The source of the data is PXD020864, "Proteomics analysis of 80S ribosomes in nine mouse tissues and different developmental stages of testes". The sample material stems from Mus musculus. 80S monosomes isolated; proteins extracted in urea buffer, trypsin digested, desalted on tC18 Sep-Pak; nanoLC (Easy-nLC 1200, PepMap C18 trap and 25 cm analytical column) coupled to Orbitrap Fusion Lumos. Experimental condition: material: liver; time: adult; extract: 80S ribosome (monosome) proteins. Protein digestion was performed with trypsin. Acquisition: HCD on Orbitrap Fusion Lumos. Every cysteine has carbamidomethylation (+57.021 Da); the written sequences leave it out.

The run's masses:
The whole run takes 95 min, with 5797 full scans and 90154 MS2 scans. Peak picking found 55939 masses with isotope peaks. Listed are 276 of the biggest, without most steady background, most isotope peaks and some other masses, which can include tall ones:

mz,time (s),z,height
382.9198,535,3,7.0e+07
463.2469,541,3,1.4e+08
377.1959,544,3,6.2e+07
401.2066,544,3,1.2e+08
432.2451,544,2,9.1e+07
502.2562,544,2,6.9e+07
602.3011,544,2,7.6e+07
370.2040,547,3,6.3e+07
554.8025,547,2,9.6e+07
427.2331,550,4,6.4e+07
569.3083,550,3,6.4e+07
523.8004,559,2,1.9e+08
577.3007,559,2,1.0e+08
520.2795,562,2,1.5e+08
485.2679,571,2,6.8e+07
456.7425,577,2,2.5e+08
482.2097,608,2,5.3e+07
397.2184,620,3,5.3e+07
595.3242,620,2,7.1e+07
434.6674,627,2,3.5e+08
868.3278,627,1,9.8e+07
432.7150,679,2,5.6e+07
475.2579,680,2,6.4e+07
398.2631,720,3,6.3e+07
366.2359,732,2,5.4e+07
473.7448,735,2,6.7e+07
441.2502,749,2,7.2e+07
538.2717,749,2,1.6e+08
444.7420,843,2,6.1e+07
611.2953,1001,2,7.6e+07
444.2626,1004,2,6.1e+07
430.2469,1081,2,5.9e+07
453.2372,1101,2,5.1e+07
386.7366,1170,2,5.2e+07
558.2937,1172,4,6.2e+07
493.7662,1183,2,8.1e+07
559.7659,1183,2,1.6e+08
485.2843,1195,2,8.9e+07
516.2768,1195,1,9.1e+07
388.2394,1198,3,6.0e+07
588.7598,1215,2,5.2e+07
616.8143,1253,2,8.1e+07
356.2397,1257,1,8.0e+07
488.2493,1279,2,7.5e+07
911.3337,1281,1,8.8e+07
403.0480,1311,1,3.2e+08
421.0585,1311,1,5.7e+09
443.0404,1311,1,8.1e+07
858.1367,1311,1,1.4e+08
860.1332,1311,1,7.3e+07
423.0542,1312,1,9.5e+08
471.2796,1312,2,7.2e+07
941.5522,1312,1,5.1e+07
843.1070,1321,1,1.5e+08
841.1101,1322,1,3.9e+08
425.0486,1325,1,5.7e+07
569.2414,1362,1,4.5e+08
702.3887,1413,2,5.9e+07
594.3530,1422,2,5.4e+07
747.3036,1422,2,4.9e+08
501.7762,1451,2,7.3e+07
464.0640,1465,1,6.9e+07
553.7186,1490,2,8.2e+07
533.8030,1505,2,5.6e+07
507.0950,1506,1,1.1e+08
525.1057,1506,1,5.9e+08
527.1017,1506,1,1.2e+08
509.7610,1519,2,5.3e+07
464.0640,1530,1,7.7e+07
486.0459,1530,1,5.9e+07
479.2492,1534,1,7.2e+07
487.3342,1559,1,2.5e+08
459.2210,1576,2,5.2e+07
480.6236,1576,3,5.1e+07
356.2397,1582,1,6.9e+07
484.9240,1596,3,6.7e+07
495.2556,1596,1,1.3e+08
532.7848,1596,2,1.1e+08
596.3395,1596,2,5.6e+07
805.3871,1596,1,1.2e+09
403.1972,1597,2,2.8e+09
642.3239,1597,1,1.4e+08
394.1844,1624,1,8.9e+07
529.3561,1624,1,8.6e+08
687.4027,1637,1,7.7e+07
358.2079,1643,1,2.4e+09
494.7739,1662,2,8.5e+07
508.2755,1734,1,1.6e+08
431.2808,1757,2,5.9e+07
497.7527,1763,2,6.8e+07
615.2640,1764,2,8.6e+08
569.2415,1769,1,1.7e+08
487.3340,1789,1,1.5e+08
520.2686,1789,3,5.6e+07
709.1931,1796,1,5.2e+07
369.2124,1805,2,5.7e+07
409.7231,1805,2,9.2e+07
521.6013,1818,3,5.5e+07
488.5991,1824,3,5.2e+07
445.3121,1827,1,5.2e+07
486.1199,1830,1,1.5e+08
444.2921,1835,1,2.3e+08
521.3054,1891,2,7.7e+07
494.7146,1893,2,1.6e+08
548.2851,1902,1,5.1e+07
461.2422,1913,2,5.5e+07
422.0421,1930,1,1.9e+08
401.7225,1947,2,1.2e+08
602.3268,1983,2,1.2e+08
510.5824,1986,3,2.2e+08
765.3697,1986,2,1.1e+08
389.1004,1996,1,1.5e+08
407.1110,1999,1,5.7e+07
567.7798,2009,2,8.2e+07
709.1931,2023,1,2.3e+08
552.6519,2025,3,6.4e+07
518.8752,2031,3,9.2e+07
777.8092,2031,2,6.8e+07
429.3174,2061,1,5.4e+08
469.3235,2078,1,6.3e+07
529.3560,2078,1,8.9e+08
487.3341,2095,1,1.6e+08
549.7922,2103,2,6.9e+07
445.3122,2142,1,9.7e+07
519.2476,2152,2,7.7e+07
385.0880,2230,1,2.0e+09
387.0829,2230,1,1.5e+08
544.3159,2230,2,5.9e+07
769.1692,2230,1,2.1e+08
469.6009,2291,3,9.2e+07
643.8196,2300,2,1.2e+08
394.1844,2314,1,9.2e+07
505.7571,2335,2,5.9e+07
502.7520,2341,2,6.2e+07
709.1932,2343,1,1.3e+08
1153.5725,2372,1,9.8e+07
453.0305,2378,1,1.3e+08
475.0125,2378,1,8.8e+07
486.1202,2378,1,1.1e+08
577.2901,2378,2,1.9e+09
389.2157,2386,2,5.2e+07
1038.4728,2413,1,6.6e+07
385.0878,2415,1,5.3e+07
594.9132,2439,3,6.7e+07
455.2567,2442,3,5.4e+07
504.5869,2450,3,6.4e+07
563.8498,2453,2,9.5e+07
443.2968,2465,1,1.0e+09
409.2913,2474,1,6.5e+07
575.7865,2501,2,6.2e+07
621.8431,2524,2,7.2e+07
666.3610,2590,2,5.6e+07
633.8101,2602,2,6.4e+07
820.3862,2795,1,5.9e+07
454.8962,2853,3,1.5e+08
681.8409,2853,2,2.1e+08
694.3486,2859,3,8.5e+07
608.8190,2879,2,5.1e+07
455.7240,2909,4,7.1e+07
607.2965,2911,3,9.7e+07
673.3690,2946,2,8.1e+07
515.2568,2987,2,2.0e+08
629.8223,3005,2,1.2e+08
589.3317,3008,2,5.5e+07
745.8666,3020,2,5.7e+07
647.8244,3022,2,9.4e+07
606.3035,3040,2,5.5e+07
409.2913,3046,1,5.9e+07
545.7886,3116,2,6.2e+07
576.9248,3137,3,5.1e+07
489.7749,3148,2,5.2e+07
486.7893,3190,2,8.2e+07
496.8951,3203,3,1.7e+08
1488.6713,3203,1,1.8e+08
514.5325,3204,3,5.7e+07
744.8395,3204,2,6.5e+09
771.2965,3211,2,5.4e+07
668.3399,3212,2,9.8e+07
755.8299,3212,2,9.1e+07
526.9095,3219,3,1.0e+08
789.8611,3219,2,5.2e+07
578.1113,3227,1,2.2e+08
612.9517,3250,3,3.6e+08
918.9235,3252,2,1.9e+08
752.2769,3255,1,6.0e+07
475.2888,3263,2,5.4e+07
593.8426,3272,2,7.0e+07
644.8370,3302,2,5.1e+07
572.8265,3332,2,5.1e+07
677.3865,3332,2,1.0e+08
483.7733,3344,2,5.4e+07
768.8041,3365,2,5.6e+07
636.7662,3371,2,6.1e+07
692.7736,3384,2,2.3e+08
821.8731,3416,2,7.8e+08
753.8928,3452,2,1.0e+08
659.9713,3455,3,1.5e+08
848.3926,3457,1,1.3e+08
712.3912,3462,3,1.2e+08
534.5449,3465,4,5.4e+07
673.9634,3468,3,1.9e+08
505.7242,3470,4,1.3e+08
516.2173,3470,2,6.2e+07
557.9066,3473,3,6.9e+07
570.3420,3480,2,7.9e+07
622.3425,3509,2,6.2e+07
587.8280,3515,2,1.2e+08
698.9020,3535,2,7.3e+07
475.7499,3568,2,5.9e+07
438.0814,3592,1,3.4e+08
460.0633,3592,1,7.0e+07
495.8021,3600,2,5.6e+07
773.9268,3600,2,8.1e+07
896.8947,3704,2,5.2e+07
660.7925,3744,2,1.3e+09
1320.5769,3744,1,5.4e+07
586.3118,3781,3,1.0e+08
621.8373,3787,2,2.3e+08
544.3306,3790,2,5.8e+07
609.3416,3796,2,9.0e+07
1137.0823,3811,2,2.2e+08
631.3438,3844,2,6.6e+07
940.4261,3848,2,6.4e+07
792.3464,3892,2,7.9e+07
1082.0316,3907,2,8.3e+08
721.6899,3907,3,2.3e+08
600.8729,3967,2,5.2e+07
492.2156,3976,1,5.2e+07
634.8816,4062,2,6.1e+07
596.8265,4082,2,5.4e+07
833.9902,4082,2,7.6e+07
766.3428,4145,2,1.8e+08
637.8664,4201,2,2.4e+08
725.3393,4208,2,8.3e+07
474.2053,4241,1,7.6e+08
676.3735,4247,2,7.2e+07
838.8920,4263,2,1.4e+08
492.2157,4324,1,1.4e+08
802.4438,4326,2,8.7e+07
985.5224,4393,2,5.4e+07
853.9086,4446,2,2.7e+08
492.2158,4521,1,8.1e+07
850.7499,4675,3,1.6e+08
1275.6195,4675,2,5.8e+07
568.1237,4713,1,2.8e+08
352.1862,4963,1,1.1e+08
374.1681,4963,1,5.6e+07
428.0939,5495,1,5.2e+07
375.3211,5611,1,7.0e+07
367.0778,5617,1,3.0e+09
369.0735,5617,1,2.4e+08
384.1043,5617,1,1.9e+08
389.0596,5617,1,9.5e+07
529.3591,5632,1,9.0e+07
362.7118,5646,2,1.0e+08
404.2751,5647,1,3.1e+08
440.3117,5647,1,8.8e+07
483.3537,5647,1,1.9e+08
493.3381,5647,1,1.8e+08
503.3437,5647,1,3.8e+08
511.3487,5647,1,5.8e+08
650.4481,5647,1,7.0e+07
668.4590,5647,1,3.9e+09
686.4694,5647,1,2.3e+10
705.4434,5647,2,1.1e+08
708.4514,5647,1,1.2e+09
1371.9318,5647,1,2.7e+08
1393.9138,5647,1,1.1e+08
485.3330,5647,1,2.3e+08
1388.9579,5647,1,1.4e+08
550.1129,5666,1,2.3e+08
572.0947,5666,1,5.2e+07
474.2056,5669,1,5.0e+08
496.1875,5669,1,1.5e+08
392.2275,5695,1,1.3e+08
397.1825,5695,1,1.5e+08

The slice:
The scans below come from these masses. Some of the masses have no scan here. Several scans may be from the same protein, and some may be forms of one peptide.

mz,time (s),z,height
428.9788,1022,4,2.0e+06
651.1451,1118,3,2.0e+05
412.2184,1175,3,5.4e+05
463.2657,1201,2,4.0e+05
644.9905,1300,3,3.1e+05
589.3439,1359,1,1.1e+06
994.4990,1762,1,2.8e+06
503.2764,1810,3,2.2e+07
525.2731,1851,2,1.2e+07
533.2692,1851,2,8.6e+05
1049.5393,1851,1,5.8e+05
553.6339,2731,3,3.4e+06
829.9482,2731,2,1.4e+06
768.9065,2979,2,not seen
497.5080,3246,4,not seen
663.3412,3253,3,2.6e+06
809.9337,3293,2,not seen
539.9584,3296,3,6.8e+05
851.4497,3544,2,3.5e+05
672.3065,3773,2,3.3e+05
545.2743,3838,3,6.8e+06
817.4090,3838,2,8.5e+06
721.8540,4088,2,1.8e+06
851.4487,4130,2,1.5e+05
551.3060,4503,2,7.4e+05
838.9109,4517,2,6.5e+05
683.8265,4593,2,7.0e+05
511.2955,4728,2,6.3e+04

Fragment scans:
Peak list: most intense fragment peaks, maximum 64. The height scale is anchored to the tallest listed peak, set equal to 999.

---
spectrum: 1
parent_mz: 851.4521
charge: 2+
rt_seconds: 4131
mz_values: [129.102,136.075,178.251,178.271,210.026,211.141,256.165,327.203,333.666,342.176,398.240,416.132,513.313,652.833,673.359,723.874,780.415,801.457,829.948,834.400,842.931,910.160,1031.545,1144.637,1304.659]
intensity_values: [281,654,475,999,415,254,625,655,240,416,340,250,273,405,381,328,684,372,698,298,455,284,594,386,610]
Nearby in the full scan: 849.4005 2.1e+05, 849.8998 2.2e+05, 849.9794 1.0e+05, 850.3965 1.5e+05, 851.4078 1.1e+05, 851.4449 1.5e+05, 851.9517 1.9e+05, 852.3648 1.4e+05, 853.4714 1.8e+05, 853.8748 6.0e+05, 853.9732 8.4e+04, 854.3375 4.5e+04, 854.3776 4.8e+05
Fragment matches: 673.359: y6, 801.457: y7 +K, 1031.545: y9 +TE, 1144.637: y10 +L, 1304.659: y11 +C, 652.833: y11^2+, 723.874: y13^2+ +AA, 780.415: y14^2+ +L, 256.165: b2 +[+43.0058]-VL, 327.203: b3 +A, 398.240: b4 +A, 842.931: precursor-17^2+
Top candidate: [+43.0058]-VLAACLTEKGAEQLR (85%) / something else (15%)

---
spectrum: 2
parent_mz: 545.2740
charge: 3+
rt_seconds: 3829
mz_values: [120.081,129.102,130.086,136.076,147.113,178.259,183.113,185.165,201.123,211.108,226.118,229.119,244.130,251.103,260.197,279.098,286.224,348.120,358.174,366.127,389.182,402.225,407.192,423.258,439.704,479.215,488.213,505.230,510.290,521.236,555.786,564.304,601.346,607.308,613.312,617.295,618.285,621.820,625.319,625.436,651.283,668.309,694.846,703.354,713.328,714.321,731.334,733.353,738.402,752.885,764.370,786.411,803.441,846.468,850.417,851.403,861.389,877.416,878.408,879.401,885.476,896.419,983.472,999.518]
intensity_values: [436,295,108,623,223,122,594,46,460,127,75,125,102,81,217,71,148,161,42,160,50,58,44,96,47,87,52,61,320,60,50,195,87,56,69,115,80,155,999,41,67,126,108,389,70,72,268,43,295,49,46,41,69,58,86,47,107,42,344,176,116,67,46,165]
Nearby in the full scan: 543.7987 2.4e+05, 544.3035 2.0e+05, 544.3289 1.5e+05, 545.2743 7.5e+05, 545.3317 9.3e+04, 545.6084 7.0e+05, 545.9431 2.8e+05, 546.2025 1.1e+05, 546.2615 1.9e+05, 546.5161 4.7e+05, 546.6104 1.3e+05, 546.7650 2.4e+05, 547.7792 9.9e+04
Fragment matches: 147.113: y1 +K, 260.197: y2 +I, 423.258: y3 +Y, 510.290: y4 +S, 625.319: y5 +D, 738.402: y6 +L, 885.476: y7 +F, 999.518: y8 +N, 564.304: y9^2+ +K, 621.820: y10^2+ +D, 703.354: y11^2+ +Y, 752.885: y12^2+ +V, 229.119: b2 +EV, 896.419: b7, 129.102: y1-18, 130.086: y1-17, 607.308: y5-18, 555.786: y9-17^2+, 613.312: y10-17^2+, 694.846: y11-17^2+, 211.108: b2-18, 617.295: b5-18, 618.285: b5-17, 731.334: b6-18, 878.408: b7-18, 879.401: b7-17, 439.704: b7-18^2+, 201.123: a2, 244.130: internal DK, 251.103: internal SY, 279.098: internal YD, 348.120: internal DSY-18, 358.174: internal DKN, 366.127: internal DSY, 407.192: internal YDK, 479.215: internal LDSY, 521.236: internal YDKN, 120.081: imm. F, 136.076: imm. Y
Top candidate: EVYDKNFLDSYIK (99%)

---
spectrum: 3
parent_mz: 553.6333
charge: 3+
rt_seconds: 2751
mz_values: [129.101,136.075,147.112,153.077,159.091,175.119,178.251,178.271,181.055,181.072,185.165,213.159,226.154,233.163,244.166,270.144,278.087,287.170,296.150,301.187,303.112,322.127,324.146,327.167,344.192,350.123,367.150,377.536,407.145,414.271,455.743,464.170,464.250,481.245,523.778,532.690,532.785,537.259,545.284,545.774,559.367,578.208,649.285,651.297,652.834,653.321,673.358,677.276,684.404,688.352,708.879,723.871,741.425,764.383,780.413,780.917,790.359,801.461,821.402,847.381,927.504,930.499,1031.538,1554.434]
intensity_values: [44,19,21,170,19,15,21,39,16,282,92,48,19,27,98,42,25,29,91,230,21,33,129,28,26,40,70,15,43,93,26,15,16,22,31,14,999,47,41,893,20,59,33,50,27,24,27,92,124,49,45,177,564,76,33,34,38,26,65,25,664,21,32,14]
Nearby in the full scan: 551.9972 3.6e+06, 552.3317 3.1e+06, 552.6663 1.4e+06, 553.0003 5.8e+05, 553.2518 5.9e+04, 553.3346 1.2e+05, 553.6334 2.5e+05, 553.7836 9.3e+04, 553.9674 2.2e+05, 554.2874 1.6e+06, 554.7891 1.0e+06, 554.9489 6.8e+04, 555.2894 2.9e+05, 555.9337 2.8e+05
Compared with scan 1, this peptide measures about 43.01 Da lighter. Shared peaks include that scan's y6, y7, y9, y11^2+, y13^2+ and y14^2+. Shifted by that mass: that scan's b2 to 213.159.
Fragment matches: 175.119: y1 +R, 673.358: y6, 801.461: y7 +K, 930.499: y8 +E, 1031.538: y9 +T, 652.834: y11^2+ +CL, 688.352: y12^2+ +A, 723.871: y13^2+ +A, 780.413: y14^2+ +L, 213.159: b2 +VL, 185.165: a2, 780.917: y14^2+ isotope
Top candidate: VLAACLTEKGAEQLR (90%)

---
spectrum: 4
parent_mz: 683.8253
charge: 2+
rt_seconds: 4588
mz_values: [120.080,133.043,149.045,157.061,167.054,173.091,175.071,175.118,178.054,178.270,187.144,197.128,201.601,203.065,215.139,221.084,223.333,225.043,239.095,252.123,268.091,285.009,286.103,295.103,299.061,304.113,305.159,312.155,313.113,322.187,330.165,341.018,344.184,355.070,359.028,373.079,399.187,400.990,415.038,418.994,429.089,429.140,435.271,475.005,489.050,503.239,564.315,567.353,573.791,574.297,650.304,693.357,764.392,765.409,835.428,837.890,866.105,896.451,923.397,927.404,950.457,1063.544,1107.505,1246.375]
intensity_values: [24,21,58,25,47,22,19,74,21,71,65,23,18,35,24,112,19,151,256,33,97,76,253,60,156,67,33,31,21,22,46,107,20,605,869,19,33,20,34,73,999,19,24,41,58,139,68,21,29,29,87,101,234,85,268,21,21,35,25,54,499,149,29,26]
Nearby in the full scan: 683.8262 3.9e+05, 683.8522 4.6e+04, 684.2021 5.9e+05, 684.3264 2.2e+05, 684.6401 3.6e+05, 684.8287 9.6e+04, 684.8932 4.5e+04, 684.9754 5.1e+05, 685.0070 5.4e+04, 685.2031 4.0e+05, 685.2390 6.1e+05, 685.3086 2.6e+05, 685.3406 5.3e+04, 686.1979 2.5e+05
Fragment matches: 175.118: y1 +R, 322.187: y2 +F, 435.271: y3 +I, 564.315: y4 +E, 693.357: y5 +E, 764.392: y6 +A, 835.428: y7 +A, 950.457: y8 +D, 1063.544: y9 +L, 203.065: b2 +DS, 304.113: b3 +T, 305.159: y2-17, 573.791: y10-18^2+, 286.103: b3-18, 399.187: b4-18, 175.071: a2, 312.155: internal TLD-18, 330.165: internal TLD, 120.080: imm. F, 574.297: y10-18^2+ isotope
Top candidate: DSTLDAAEEIFR (99%)

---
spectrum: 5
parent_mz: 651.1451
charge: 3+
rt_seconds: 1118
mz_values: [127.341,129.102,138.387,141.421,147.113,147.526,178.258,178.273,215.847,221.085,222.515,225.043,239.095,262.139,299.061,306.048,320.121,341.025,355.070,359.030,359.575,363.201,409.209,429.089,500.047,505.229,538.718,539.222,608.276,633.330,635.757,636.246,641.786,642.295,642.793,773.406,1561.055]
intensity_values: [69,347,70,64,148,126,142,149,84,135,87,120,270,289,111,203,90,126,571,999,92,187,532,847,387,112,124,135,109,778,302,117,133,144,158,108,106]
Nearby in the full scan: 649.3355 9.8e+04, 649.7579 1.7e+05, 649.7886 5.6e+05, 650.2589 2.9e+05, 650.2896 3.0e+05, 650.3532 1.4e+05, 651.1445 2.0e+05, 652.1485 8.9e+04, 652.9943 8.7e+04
Fragment matches: no assignments
Top candidate: unidentified

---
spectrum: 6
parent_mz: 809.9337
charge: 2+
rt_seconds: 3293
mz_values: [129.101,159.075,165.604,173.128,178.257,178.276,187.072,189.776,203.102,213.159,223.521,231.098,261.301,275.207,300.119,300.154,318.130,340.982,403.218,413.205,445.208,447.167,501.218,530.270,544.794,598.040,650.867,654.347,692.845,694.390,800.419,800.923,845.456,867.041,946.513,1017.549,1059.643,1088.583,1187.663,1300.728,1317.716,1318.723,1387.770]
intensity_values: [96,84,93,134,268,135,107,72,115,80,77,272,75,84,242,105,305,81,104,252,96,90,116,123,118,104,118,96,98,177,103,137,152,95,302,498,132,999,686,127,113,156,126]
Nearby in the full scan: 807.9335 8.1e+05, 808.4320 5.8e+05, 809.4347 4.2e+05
Fragment matches: 845.456: y6, 946.513: y7 +T, 1017.549: y8 +A, 1088.583: y9 +A, 544.794: y9^2+, 1187.663: y10 +V, 1300.728: y11 +I, 650.867: y11^2+, 1387.770: y12 +S, 694.390: y12^2+, 231.098: b2 +TE, 318.130: b3 +S, 300.119: b3-18, 413.205: b4-18, 654.347: b7-18, 203.102: a2, 800.419: precursor-18^2+, 800.923: precursor-17^2+, 213.159: internal IV
Top candidate: TESIVAATQWVKER via the M+1 peak (99%)

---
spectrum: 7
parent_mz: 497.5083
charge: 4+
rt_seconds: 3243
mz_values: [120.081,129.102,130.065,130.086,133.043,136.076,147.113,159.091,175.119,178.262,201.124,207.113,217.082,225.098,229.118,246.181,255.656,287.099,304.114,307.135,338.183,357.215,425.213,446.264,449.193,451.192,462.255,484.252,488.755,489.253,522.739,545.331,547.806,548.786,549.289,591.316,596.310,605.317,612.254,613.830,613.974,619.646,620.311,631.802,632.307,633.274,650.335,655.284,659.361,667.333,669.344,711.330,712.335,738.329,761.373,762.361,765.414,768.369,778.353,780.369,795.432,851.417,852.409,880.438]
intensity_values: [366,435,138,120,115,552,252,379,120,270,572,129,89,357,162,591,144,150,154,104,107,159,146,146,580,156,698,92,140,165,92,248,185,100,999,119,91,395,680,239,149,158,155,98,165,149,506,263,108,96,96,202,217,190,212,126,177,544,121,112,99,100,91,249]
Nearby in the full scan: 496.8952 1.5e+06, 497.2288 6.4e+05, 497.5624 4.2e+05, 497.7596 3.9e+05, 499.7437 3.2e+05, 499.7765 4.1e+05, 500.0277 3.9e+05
Fragment matches: 147.113: y1 +K, 246.181: y2 +V, 462.255: y4 +SE, 549.289: y5 +S, 650.335: y6 +T, 596.310: y15^3+, 201.124: b2 +LS, 338.183: b3 +H, 425.213: b4 +S, 667.333: b6 +IE, 795.432: b7 +K, 547.806: b9^2+ +LW, 605.317: b10^2+ +D, 669.344: b11^2+ +Q, 129.102: y1-18, 130.086: y1-17, 357.215: y3-18, 761.373: y7-17, 304.114: internal SSE, 159.091: imm. W
Top candidate: LSHSIEKLWDQTSSEVK (99%)

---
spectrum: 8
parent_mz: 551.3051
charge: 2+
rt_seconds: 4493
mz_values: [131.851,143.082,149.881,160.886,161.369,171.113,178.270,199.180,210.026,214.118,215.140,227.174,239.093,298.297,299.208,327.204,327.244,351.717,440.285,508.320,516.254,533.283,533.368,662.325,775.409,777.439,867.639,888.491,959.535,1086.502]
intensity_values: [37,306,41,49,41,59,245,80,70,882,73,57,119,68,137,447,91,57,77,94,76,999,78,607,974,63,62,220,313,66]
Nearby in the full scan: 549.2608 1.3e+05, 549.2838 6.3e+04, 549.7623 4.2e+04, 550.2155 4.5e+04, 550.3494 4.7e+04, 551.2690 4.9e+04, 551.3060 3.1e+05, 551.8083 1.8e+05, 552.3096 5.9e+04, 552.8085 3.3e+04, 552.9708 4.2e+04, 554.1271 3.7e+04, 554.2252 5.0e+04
Fragment matches: 533.283: y5, 662.325: y6 +E, 775.409: y7 +I, 888.491: y8 +I, 959.535: y9 +A, 143.082: b1 +[+43.0058]-V, 214.118: b2 +A, 327.204: b3 +I, 440.285: b4 +I, 516.254: y5-17, 299.208: a3, 199.180: internal II-28, 227.174: internal II
Top candidate: [+43.0058]-VAIIEPGGFR (90%)

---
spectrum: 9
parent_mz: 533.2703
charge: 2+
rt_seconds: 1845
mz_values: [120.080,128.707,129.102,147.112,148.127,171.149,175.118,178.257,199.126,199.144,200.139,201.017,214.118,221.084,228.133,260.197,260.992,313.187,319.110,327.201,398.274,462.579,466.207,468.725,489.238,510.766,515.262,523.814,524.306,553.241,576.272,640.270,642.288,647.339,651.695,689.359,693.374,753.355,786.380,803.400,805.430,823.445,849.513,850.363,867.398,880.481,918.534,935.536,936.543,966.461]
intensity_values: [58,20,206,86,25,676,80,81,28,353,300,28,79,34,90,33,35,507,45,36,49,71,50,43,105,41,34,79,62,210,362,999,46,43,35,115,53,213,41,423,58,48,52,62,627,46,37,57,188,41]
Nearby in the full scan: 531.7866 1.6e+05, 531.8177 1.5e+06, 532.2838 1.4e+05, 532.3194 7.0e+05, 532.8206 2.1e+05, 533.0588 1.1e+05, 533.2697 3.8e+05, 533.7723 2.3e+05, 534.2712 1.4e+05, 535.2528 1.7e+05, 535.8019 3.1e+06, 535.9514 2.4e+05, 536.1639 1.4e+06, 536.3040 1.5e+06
Fragment matches: 175.118: y1 +R, 466.207: y4 +SM[+15.9949]G, 553.241: y5 +S, 640.270: y6 +S, 753.355: y7 +I, 867.398: y8 +N, 966.461: y9 +V, 199.144: b2 +VV, 313.187: b3 +N, 489.238: y5-64, 576.272: y6-64, 689.359: y7-64, 803.400: y8-64, 850.363: y8-17, 171.149: a2, 200.139: internal NI-28, 214.118: internal VN, 228.133: internal NI, 327.201: internal VNI
Top candidate: VVNISSSM[+15.9949]GR (99%)

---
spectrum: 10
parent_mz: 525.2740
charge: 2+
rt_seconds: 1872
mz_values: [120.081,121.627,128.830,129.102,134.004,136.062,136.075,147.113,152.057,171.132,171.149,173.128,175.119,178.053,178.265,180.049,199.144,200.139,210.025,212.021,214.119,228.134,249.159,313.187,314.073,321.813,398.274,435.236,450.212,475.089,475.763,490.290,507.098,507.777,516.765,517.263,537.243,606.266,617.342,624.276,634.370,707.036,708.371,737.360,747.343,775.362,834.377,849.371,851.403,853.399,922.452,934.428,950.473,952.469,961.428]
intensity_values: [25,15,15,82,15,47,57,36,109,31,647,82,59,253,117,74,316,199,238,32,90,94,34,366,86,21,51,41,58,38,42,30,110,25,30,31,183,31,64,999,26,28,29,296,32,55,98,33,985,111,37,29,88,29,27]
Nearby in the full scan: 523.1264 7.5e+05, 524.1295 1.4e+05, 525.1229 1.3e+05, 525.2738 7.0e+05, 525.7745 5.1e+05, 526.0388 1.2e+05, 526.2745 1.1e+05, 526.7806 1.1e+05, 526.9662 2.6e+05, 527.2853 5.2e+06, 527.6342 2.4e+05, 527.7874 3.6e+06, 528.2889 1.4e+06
Compared with scan 9, this peptide measures about 15.99 Da lighter. The peaks in common include that scan's b2, b3 and y1. Moved by the same mass: that scan's y4 to 450.212, y5 to 537.243, y6 to 624.276, y7 to 737.360, y8 to 851.403.
Fragment matches: 175.119: y1 +R, 450.212: y4 +SMG, 537.243: y5 +S, 624.276: y6 +S, 737.360: y7 +I, 851.403: y8 +N, 950.473: y9 +V, 199.144: b2 +VV, 313.187: b3 +N, 606.266: y6-18, 834.377: y8-17, 171.149: a2, 516.765: precursor-17^2+, 200.139: internal NI-28, 214.119: internal VN, 228.134: internal NI, 517.263: precursor-17^2+ isotope
Top candidate: VVNISSSMGR (99%)

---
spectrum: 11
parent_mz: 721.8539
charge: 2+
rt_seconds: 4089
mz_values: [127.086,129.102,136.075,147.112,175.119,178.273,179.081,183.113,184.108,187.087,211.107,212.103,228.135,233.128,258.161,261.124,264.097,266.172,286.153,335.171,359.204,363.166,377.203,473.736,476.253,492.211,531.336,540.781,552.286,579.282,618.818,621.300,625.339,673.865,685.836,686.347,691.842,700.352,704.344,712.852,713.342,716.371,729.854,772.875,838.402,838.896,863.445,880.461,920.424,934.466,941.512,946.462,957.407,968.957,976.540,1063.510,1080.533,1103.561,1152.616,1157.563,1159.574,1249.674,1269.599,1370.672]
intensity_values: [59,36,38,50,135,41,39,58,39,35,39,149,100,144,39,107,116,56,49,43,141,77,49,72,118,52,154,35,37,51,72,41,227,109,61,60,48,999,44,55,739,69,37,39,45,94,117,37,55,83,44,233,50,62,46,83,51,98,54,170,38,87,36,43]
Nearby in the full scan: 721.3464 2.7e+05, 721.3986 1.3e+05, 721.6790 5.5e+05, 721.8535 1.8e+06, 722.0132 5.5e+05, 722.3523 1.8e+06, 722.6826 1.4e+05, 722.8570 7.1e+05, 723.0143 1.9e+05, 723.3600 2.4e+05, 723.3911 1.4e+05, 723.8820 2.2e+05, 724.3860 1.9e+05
Fragment matches: 175.119: y1 +R, 531.336: y4 +SLR, 880.461: y7 +FSD, 476.253: y8^2+ +A, 1080.533: y9 +E, 618.818: y11^2+ +GV, 264.097: b2 +[+43.0058]-YG, 363.166: b3 +V, 492.211: b4 +E, 716.371: y6-17, 934.466: y8-17, 1063.510: y9-17, 179.081: a1, 335.171: a3, 712.852: precursor-18^2+, 713.342: precursor-17^2+, 136.075: imm. Y
Top candidate: [+43.0058]-YGVEAFSDSLRR (90%)

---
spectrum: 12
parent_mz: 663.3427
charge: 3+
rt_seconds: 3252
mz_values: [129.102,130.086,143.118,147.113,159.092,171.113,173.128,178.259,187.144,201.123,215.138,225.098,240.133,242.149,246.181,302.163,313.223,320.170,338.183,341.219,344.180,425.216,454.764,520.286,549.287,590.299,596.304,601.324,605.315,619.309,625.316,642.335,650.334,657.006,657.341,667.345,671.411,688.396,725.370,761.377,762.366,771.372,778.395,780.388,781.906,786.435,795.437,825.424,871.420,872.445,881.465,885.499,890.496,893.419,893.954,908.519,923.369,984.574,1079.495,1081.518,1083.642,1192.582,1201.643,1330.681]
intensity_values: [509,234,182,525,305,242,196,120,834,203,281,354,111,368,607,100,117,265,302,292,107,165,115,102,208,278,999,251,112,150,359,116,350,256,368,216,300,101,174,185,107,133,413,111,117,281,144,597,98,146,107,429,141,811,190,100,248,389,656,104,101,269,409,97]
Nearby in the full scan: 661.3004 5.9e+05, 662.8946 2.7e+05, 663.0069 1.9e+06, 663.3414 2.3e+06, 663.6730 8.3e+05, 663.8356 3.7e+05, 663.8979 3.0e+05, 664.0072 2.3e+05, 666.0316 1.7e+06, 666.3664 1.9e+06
Fragment matches: 147.113: y1 +K, 246.181: y2 +V, 549.287: y5 +SSE, 650.334: y6 +T, 778.395: y7 +Q, 893.419: y8 +D, 1079.495: y9 +W, 1192.582: y10 +L, 725.370: y12^2+ +EK, 781.906: y13^2+ +I, 825.424: y14^2+ +S, 893.954: y15^2+ +H, 625.316: y16^3+ +S, 201.123: b2 +LS, 338.183: b3 +H, 425.216: b4 +S, 667.345: b6 +IE, 795.437: b7 +K, 908.519: b8 +L, 454.764: b8^2+, 605.315: b10^2+ +WD, 871.420: b15^2+, 129.102: y1-18, 130.086: y1-17, 761.377: y7-17, 320.170: b3-18, 520.286: b5-18, 596.304: b10-18^2+, 173.128: a2, 657.006: precursor-18^3+, 657.341: precursor-17^3+, 225.098: internal SH, 159.092: imm. W
Top candidate: LSHSIEKLWDQTSSEVK via the M+1 peak (99%)

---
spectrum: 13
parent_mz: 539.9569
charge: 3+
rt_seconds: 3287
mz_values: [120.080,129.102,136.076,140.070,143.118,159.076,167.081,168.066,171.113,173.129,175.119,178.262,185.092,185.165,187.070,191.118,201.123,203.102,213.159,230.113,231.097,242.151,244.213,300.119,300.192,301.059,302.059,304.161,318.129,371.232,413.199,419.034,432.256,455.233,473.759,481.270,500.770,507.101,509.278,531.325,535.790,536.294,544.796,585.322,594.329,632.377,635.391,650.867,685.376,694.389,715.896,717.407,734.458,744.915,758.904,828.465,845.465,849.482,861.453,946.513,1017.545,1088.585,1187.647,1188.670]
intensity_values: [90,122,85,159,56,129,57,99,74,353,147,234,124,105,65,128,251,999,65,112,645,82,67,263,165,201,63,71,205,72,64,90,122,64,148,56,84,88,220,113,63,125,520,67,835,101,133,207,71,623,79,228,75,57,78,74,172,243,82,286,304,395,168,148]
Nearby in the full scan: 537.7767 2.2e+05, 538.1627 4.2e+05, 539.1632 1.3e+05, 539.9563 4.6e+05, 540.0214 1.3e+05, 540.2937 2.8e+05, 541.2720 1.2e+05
Fragment matches: 175.119: y1 +R, 304.161: y2 +E, 432.256: y3 +K, 531.325: y4 +V, 717.407: y5 +W, 845.465: y6 +Q, 946.513: y7 +T, 473.759: y7^2+, 1017.545: y8 +A, 509.278: y8^2+, 1088.585: y9 +A, 544.796: y9^2+, 1187.647: y10 +V, 594.329: y10^2+, 650.867: y11^2+ +I, 694.389: y12^2+ +S, 758.904: y13^2+ +E, 231.097: b2 +TE, 318.129: b3 +S, 500.770: y8-17^2+, 535.790: y9-18^2+, 585.322: y10-18^2+, 685.376: y12-18^2+, 300.119: b3-18, 413.199: b4-18, 203.102: a2, 143.118: internal VA-28, 171.113: internal VA, 173.129: internal SI-28, 185.165: internal IV-28, 201.123: internal SI, 213.159: internal IV, 230.113: internal TQ, 242.151: internal VAA, 300.192: internal SIV
Top candidate: TESIVAATQWVKER (99%)

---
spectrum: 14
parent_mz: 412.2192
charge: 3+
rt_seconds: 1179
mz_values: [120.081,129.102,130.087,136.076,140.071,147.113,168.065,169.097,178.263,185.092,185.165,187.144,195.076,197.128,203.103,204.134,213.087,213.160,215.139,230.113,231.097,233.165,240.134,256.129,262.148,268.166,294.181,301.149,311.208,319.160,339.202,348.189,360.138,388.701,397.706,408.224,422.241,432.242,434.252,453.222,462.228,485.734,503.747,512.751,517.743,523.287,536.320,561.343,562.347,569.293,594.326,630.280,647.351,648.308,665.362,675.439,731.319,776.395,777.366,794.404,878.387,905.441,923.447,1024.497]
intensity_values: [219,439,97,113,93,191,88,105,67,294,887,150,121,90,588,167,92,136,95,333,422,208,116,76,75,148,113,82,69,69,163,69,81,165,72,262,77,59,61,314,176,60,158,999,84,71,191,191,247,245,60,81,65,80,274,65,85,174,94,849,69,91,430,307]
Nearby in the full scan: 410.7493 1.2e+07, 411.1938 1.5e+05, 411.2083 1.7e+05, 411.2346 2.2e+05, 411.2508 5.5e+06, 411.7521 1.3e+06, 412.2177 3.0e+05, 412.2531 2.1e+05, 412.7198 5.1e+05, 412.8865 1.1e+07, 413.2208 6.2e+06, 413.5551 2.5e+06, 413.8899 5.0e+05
Fragment matches: 147.113: y1 +K, 294.181: y2 +F, 397.706: y7^2+, 923.447: y8 +E, 462.228: y8^2+, 215.139: b2 +LT, 794.404: b8, 129.102: y1-18, 130.087: y1-17, 905.441: y8-18, 453.222: y8-18^2+, 197.128: b2-18, 776.395: b8-18, 777.366: b8-17, 187.144: a2, 120.081: imm. F
Top candidate: LTPEAANPFFK (95%)
Looks chimeric with: VITEEEKNFK [z=3] - 213.160: b2, 408.224: y3, 536.320: y4, 665.362: y5, 1024.497: y8

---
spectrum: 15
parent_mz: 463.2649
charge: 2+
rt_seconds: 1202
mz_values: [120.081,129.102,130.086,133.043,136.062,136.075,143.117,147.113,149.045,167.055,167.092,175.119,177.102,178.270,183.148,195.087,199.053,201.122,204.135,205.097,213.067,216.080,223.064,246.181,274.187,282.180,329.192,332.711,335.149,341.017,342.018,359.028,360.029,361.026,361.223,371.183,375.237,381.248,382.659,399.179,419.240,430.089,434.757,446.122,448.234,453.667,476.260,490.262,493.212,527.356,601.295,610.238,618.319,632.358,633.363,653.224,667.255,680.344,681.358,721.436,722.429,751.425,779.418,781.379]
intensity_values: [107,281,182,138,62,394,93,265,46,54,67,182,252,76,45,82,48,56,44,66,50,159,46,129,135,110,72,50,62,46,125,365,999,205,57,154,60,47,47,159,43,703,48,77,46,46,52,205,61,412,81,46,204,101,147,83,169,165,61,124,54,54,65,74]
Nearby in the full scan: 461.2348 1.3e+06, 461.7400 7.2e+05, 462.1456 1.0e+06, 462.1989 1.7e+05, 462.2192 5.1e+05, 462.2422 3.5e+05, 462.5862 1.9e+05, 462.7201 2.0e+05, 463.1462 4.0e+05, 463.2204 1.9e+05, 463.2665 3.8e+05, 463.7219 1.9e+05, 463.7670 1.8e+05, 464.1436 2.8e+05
Fragment matches: 147.113: y1 +K, 246.181: y2 +V, 527.356: y5 +PAL, 332.711: y6^2+ +H, 721.436: y7 +G, 361.223: y7^2+, 434.757: y8^2+ +F, 205.097: b2 +GF, 399.179: b4 +GH, 680.344: b7 +PAL, 779.418: b8 +V, 129.102: y1-18, 130.086: y1-17, 177.102: a2, 371.183: a4, 751.425: a8, 282.180: internal PAL, 381.248: internal PALV, 419.240: internal HPAL, 120.081: imm. F
Top candidate: GFGHPALVK (99%)

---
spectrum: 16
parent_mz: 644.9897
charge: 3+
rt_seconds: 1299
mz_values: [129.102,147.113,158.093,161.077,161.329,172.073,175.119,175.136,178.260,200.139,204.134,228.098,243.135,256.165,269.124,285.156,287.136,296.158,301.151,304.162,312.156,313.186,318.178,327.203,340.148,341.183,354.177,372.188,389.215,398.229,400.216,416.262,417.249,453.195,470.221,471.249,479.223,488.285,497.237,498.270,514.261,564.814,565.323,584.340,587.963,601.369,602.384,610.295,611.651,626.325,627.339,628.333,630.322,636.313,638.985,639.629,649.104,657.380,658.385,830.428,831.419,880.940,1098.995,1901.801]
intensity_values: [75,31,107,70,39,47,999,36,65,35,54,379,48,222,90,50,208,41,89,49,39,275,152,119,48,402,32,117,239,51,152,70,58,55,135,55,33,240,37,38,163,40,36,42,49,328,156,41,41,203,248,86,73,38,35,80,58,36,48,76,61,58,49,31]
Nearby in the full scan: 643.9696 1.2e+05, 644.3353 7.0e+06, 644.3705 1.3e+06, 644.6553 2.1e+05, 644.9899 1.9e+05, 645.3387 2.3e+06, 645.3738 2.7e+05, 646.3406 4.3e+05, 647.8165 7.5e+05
Fragment matches: no assignments
Top candidate: unknown

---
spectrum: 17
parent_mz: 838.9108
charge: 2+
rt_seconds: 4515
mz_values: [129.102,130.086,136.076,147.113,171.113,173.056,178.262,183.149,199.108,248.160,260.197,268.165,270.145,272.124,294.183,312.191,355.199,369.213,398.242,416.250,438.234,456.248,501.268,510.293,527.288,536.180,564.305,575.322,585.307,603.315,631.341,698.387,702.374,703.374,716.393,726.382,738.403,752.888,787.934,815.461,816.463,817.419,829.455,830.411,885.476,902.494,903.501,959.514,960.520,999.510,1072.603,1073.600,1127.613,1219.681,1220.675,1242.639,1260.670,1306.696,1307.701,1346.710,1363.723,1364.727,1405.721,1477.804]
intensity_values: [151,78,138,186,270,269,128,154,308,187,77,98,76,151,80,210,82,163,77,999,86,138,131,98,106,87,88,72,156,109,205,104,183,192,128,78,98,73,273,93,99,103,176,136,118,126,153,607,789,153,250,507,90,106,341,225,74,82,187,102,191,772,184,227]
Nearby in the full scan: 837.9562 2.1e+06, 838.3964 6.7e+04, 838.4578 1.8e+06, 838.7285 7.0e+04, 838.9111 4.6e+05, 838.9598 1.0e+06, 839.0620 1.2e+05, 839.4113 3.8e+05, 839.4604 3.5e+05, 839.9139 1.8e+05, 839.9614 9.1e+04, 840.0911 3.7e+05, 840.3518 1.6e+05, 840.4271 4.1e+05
Relative to scan 2, this peptide measures about 43.01 Da heavier. Recurring here: that scan's y1, y2, y4, y6, y7, y8, y9^2+ and y12^2+. Moved by the same mass: that scan's b2 to 272.124.
Fragment matches: 147.113: y1 +K, 260.197: y2 +I, 510.293: y4 +SY, 738.403: y6 +LD, 885.476: y7 +F, 999.510: y8 +N, 1127.613: y9 +K, 564.305: y9^2+, 1242.639: y10 +D, 752.888: y12^2+ +VY, 173.056: b1 +[+43.0058]-E, 272.124: b2 +V, 129.102: y1-18, 130.086: y1-17, 136.076: imm. Y
Top candidate: [+43.0058]-EVYDKNFLDSYIK (90%)

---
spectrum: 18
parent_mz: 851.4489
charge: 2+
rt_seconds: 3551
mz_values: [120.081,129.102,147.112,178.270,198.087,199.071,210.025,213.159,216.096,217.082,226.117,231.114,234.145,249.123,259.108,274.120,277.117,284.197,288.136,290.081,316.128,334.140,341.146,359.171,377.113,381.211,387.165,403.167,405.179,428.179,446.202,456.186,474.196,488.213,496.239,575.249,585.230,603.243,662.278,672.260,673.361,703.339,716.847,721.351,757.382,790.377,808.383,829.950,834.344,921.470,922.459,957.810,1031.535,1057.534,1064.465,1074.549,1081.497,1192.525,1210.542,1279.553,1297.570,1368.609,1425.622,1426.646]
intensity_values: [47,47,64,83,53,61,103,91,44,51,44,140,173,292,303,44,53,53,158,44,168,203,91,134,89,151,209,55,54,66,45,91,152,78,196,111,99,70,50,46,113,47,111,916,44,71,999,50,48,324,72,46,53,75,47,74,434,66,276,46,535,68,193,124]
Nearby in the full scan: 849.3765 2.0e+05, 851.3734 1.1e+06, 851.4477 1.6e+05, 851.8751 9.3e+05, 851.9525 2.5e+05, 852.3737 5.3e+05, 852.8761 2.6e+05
Fragment matches: 673.361: y6, 1074.549: y9 +TEK[+43.0058], 213.159: b2 +VL, 284.197: b3 +A, 1057.534: y9-17
Top candidate: VLAACLTEK[+43.0058]GAEQLR (25%) / something else (75%)

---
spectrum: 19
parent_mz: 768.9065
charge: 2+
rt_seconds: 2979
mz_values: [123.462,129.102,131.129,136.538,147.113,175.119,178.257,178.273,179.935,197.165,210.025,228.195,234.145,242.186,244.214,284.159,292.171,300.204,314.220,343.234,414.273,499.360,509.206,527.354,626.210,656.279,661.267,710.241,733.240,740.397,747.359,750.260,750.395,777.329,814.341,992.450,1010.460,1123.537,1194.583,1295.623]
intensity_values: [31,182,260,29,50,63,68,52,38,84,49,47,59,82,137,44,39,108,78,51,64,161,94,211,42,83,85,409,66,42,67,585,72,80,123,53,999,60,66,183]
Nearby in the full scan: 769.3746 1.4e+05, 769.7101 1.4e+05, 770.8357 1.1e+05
Fragment matches: 147.113: y1 +K, 234.145: y2 +S, 509.206: y4 +CD, 656.279: y5 +F, 814.341: y7 +SA, 1010.460: y9 +PV, 1123.537: y10 +I, 1194.583: y11 +A, 1295.623: y12 +T, 242.186: b2 +KL, 343.234: b3 +T, 414.273: b4 +A, 527.354: b5 +I, 129.102: y1-18, 992.450: y9-18, 499.360: a5, 284.159: internal PVS
Top candidate: KLTAIPVSAFCDSK (99%)

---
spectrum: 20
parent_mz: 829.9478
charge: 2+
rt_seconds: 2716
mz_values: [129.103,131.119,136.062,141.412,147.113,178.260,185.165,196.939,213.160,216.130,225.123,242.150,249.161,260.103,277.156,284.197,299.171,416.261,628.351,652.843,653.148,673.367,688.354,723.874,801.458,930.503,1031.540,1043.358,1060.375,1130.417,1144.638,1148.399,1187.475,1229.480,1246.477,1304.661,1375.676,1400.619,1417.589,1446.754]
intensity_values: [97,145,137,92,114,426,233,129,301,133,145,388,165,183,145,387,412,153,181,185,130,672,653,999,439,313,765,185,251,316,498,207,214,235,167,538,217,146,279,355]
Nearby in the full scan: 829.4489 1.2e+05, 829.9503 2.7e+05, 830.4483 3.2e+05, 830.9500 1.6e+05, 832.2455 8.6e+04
Same neutral mass as scan 3, at another charge. The peaks in common include that scan's b2, y6, y7, y8, y9, y11^2+, y12^2+ and y13^2+.
Fragment matches: 416.261: y3 +QLR, 673.367: y6 +GAE, 801.458: y7 +K, 930.503: y8 +E, 1031.540: y9 +T, 1144.638: y10 +L, 1304.661: y11 +C, 652.843: y11^2+, 688.354: y12^2+ +A, 1446.754: y13 +A, 723.874: y13^2+, 213.160: b2 +VL, 284.197: b3 +A, 628.351: b6 +ACL, 185.165: a2, 242.150: internal QL
Top candidate: VLAACLTEKGAEQLR (99%)

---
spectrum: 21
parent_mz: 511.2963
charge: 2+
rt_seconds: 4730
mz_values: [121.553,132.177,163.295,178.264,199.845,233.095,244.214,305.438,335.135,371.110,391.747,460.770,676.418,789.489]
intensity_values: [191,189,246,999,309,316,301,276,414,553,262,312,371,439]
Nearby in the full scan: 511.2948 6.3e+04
Fragment matches: 676.418: y5, 789.489: y6 +L, 233.095: b2 +MT
Top candidate: MTLFQLLR (90%)

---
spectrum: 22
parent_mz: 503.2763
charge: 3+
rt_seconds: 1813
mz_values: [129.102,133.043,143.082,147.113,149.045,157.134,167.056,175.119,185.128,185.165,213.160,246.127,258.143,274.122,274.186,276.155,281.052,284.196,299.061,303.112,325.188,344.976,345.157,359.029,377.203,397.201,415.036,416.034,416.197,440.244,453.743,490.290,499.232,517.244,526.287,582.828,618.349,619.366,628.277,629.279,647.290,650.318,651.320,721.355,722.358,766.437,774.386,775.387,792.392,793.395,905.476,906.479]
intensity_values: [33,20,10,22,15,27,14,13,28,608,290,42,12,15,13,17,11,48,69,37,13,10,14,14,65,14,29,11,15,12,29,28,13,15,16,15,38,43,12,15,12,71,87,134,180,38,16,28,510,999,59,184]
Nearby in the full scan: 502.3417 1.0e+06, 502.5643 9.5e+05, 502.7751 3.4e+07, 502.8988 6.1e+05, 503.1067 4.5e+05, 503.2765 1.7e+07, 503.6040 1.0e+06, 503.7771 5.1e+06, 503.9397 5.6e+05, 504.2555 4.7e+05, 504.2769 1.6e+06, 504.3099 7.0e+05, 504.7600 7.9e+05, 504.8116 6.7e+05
Fragment matches: 147.113: y1 +K, 276.155: y2 +E, 377.203: y3 +T, 490.290: y4 +L, 650.318: y5 +C, 721.355: y6 +A, 792.392: y7 +A, 905.476: y8 +L, 129.102: y1-18, 258.143: y2-18, 774.386: y7-18, 284.196: internal VLA, 303.112: internal AAC, 345.157: internal ACL, 416.197: internal LAAC, 133.043: imm. C(cam), 651.320: y5 isotope, 722.358: y6 isotope, 775.387: y7-18 isotope, 793.395: y7 isotope, 906.479: y8 isotope
Top candidate: RGMRVLAACLTEK via the M+3 peak (99%)

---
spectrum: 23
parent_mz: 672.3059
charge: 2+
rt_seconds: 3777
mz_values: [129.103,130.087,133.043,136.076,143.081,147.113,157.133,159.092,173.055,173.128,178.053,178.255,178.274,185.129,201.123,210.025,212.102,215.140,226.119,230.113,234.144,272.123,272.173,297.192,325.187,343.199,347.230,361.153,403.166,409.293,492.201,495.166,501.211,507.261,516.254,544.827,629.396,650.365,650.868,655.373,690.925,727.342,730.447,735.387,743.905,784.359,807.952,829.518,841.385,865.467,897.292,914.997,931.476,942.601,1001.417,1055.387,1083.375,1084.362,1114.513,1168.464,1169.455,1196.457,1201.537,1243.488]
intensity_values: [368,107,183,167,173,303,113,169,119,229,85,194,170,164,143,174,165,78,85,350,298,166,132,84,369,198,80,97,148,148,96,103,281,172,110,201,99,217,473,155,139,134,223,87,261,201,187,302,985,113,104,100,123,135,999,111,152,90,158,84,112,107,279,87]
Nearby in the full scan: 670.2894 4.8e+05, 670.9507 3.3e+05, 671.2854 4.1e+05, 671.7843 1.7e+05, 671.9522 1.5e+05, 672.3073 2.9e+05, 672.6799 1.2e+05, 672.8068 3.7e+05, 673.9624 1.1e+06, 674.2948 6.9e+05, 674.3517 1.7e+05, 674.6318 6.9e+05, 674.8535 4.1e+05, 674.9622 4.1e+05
Fragment matches: 147.113: y1 +K, 234.144: y2 +S, 347.230: y3 +I, 507.261: y4 +C, 727.342: y6 +GY, 784.359: y7 +G, 841.385: y8 +G, 1001.417: y9 +C, 501.211: y9^2+, 1114.513: y10 +L, 1201.537: y11 +S, 143.081: b1 +[+43.0058]-V, 230.113: b2 +S, 343.199: b3 +L, 129.103: y1-18, 130.087: y1-17, 492.201: y9-18^2+, 212.102: b2-18, 325.187: b3-18, 173.128: internal SL-28, 201.123: internal SL, 361.153: internal SLC, 133.043: imm. C(cam), 136.076: imm. Y
Top candidate: [+43.0058]-VSLCGGGYCISK (85%) / something else (15%)

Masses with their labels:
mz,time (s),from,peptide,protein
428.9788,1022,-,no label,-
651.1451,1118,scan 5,no label,-
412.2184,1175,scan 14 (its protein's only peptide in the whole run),LTPEAANPFFK,Usp34 (rests on one peptide)
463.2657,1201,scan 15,GFGHPALVK,Kyat3
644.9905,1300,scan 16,no label,-
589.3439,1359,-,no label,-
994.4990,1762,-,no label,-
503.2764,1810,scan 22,RGMRVLAACLTEK via the M+3 peak,Rdh7 (or a close relative)
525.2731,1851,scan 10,VVNISSSMGR,Rdh7
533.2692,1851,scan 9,VVNISSSM[+15.9949]GR,Rdh7
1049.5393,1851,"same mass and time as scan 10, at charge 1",VVNISSSMGR,Rdh7
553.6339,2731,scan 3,VLAACLTEKGAEQLR,Rdh7
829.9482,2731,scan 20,VLAACLTEKGAEQLR,Rdh7
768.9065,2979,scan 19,KLTAIPVSAFCDSK,Kyat3
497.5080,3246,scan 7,LSHSIEKLWDQTSSEVK,Rdh7
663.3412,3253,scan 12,LSHSIEKLWDQTSSEVK via the M+1 peak,Rdh7
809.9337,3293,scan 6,TESIVAATQWVKER via the M+1 peak,Rdh7 (or a close relative)
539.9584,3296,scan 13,TESIVAATQWVKER,Rdh7 (or a close relative)
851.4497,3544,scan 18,VLAACLTEK[+43.0058]GAEQLR (only a guess),"Rdh7, if the peptide is right"
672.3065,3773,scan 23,[+43.0058]-VSLCGGGYCISK,Rdh7
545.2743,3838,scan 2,EVYDKNFLDSYIK,Rdh7
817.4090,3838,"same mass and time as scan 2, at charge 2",EVYDKNFLDSYIK,Rdh7
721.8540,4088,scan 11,[+43.0058]-YGVEAFSDSLRR,Rdh7 (or a close relative)
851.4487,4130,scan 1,[+43.0058]-VLAACLTEKGAEQLR,Rdh7
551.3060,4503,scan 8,[+43.0058]-VAIIEPGGFR,Rdh7
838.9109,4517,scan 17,[+43.0058]-EVYDKNFLDSYIK,Rdh7
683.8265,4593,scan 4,DSTLDAAEEIFR,Kyat3
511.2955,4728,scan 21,MTLFQLLR,Ndufb1

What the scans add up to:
- Scans 1, 2, 3, 6, 7, 8, 9, 10, 11, 12, 13, 17, 20, 22 and 23: 9 peptides of Retinol dehydrogenase 7 (Rdh7, O88451). These scans cover residues 52-70, 87-100, 158-191, 200-209 and 218-247 of its 316 residues. 3 of the peptides could also come from a close relative. Scan 18 may belong here too.
- Scans 4, 15 and 19: 3 peptides of Kynurenine--oxoglutarate transaminase 3 (Kyat3, Q71RI9). These scans cover residues 101-109, 407-420 and 437-448 of its 455 residues.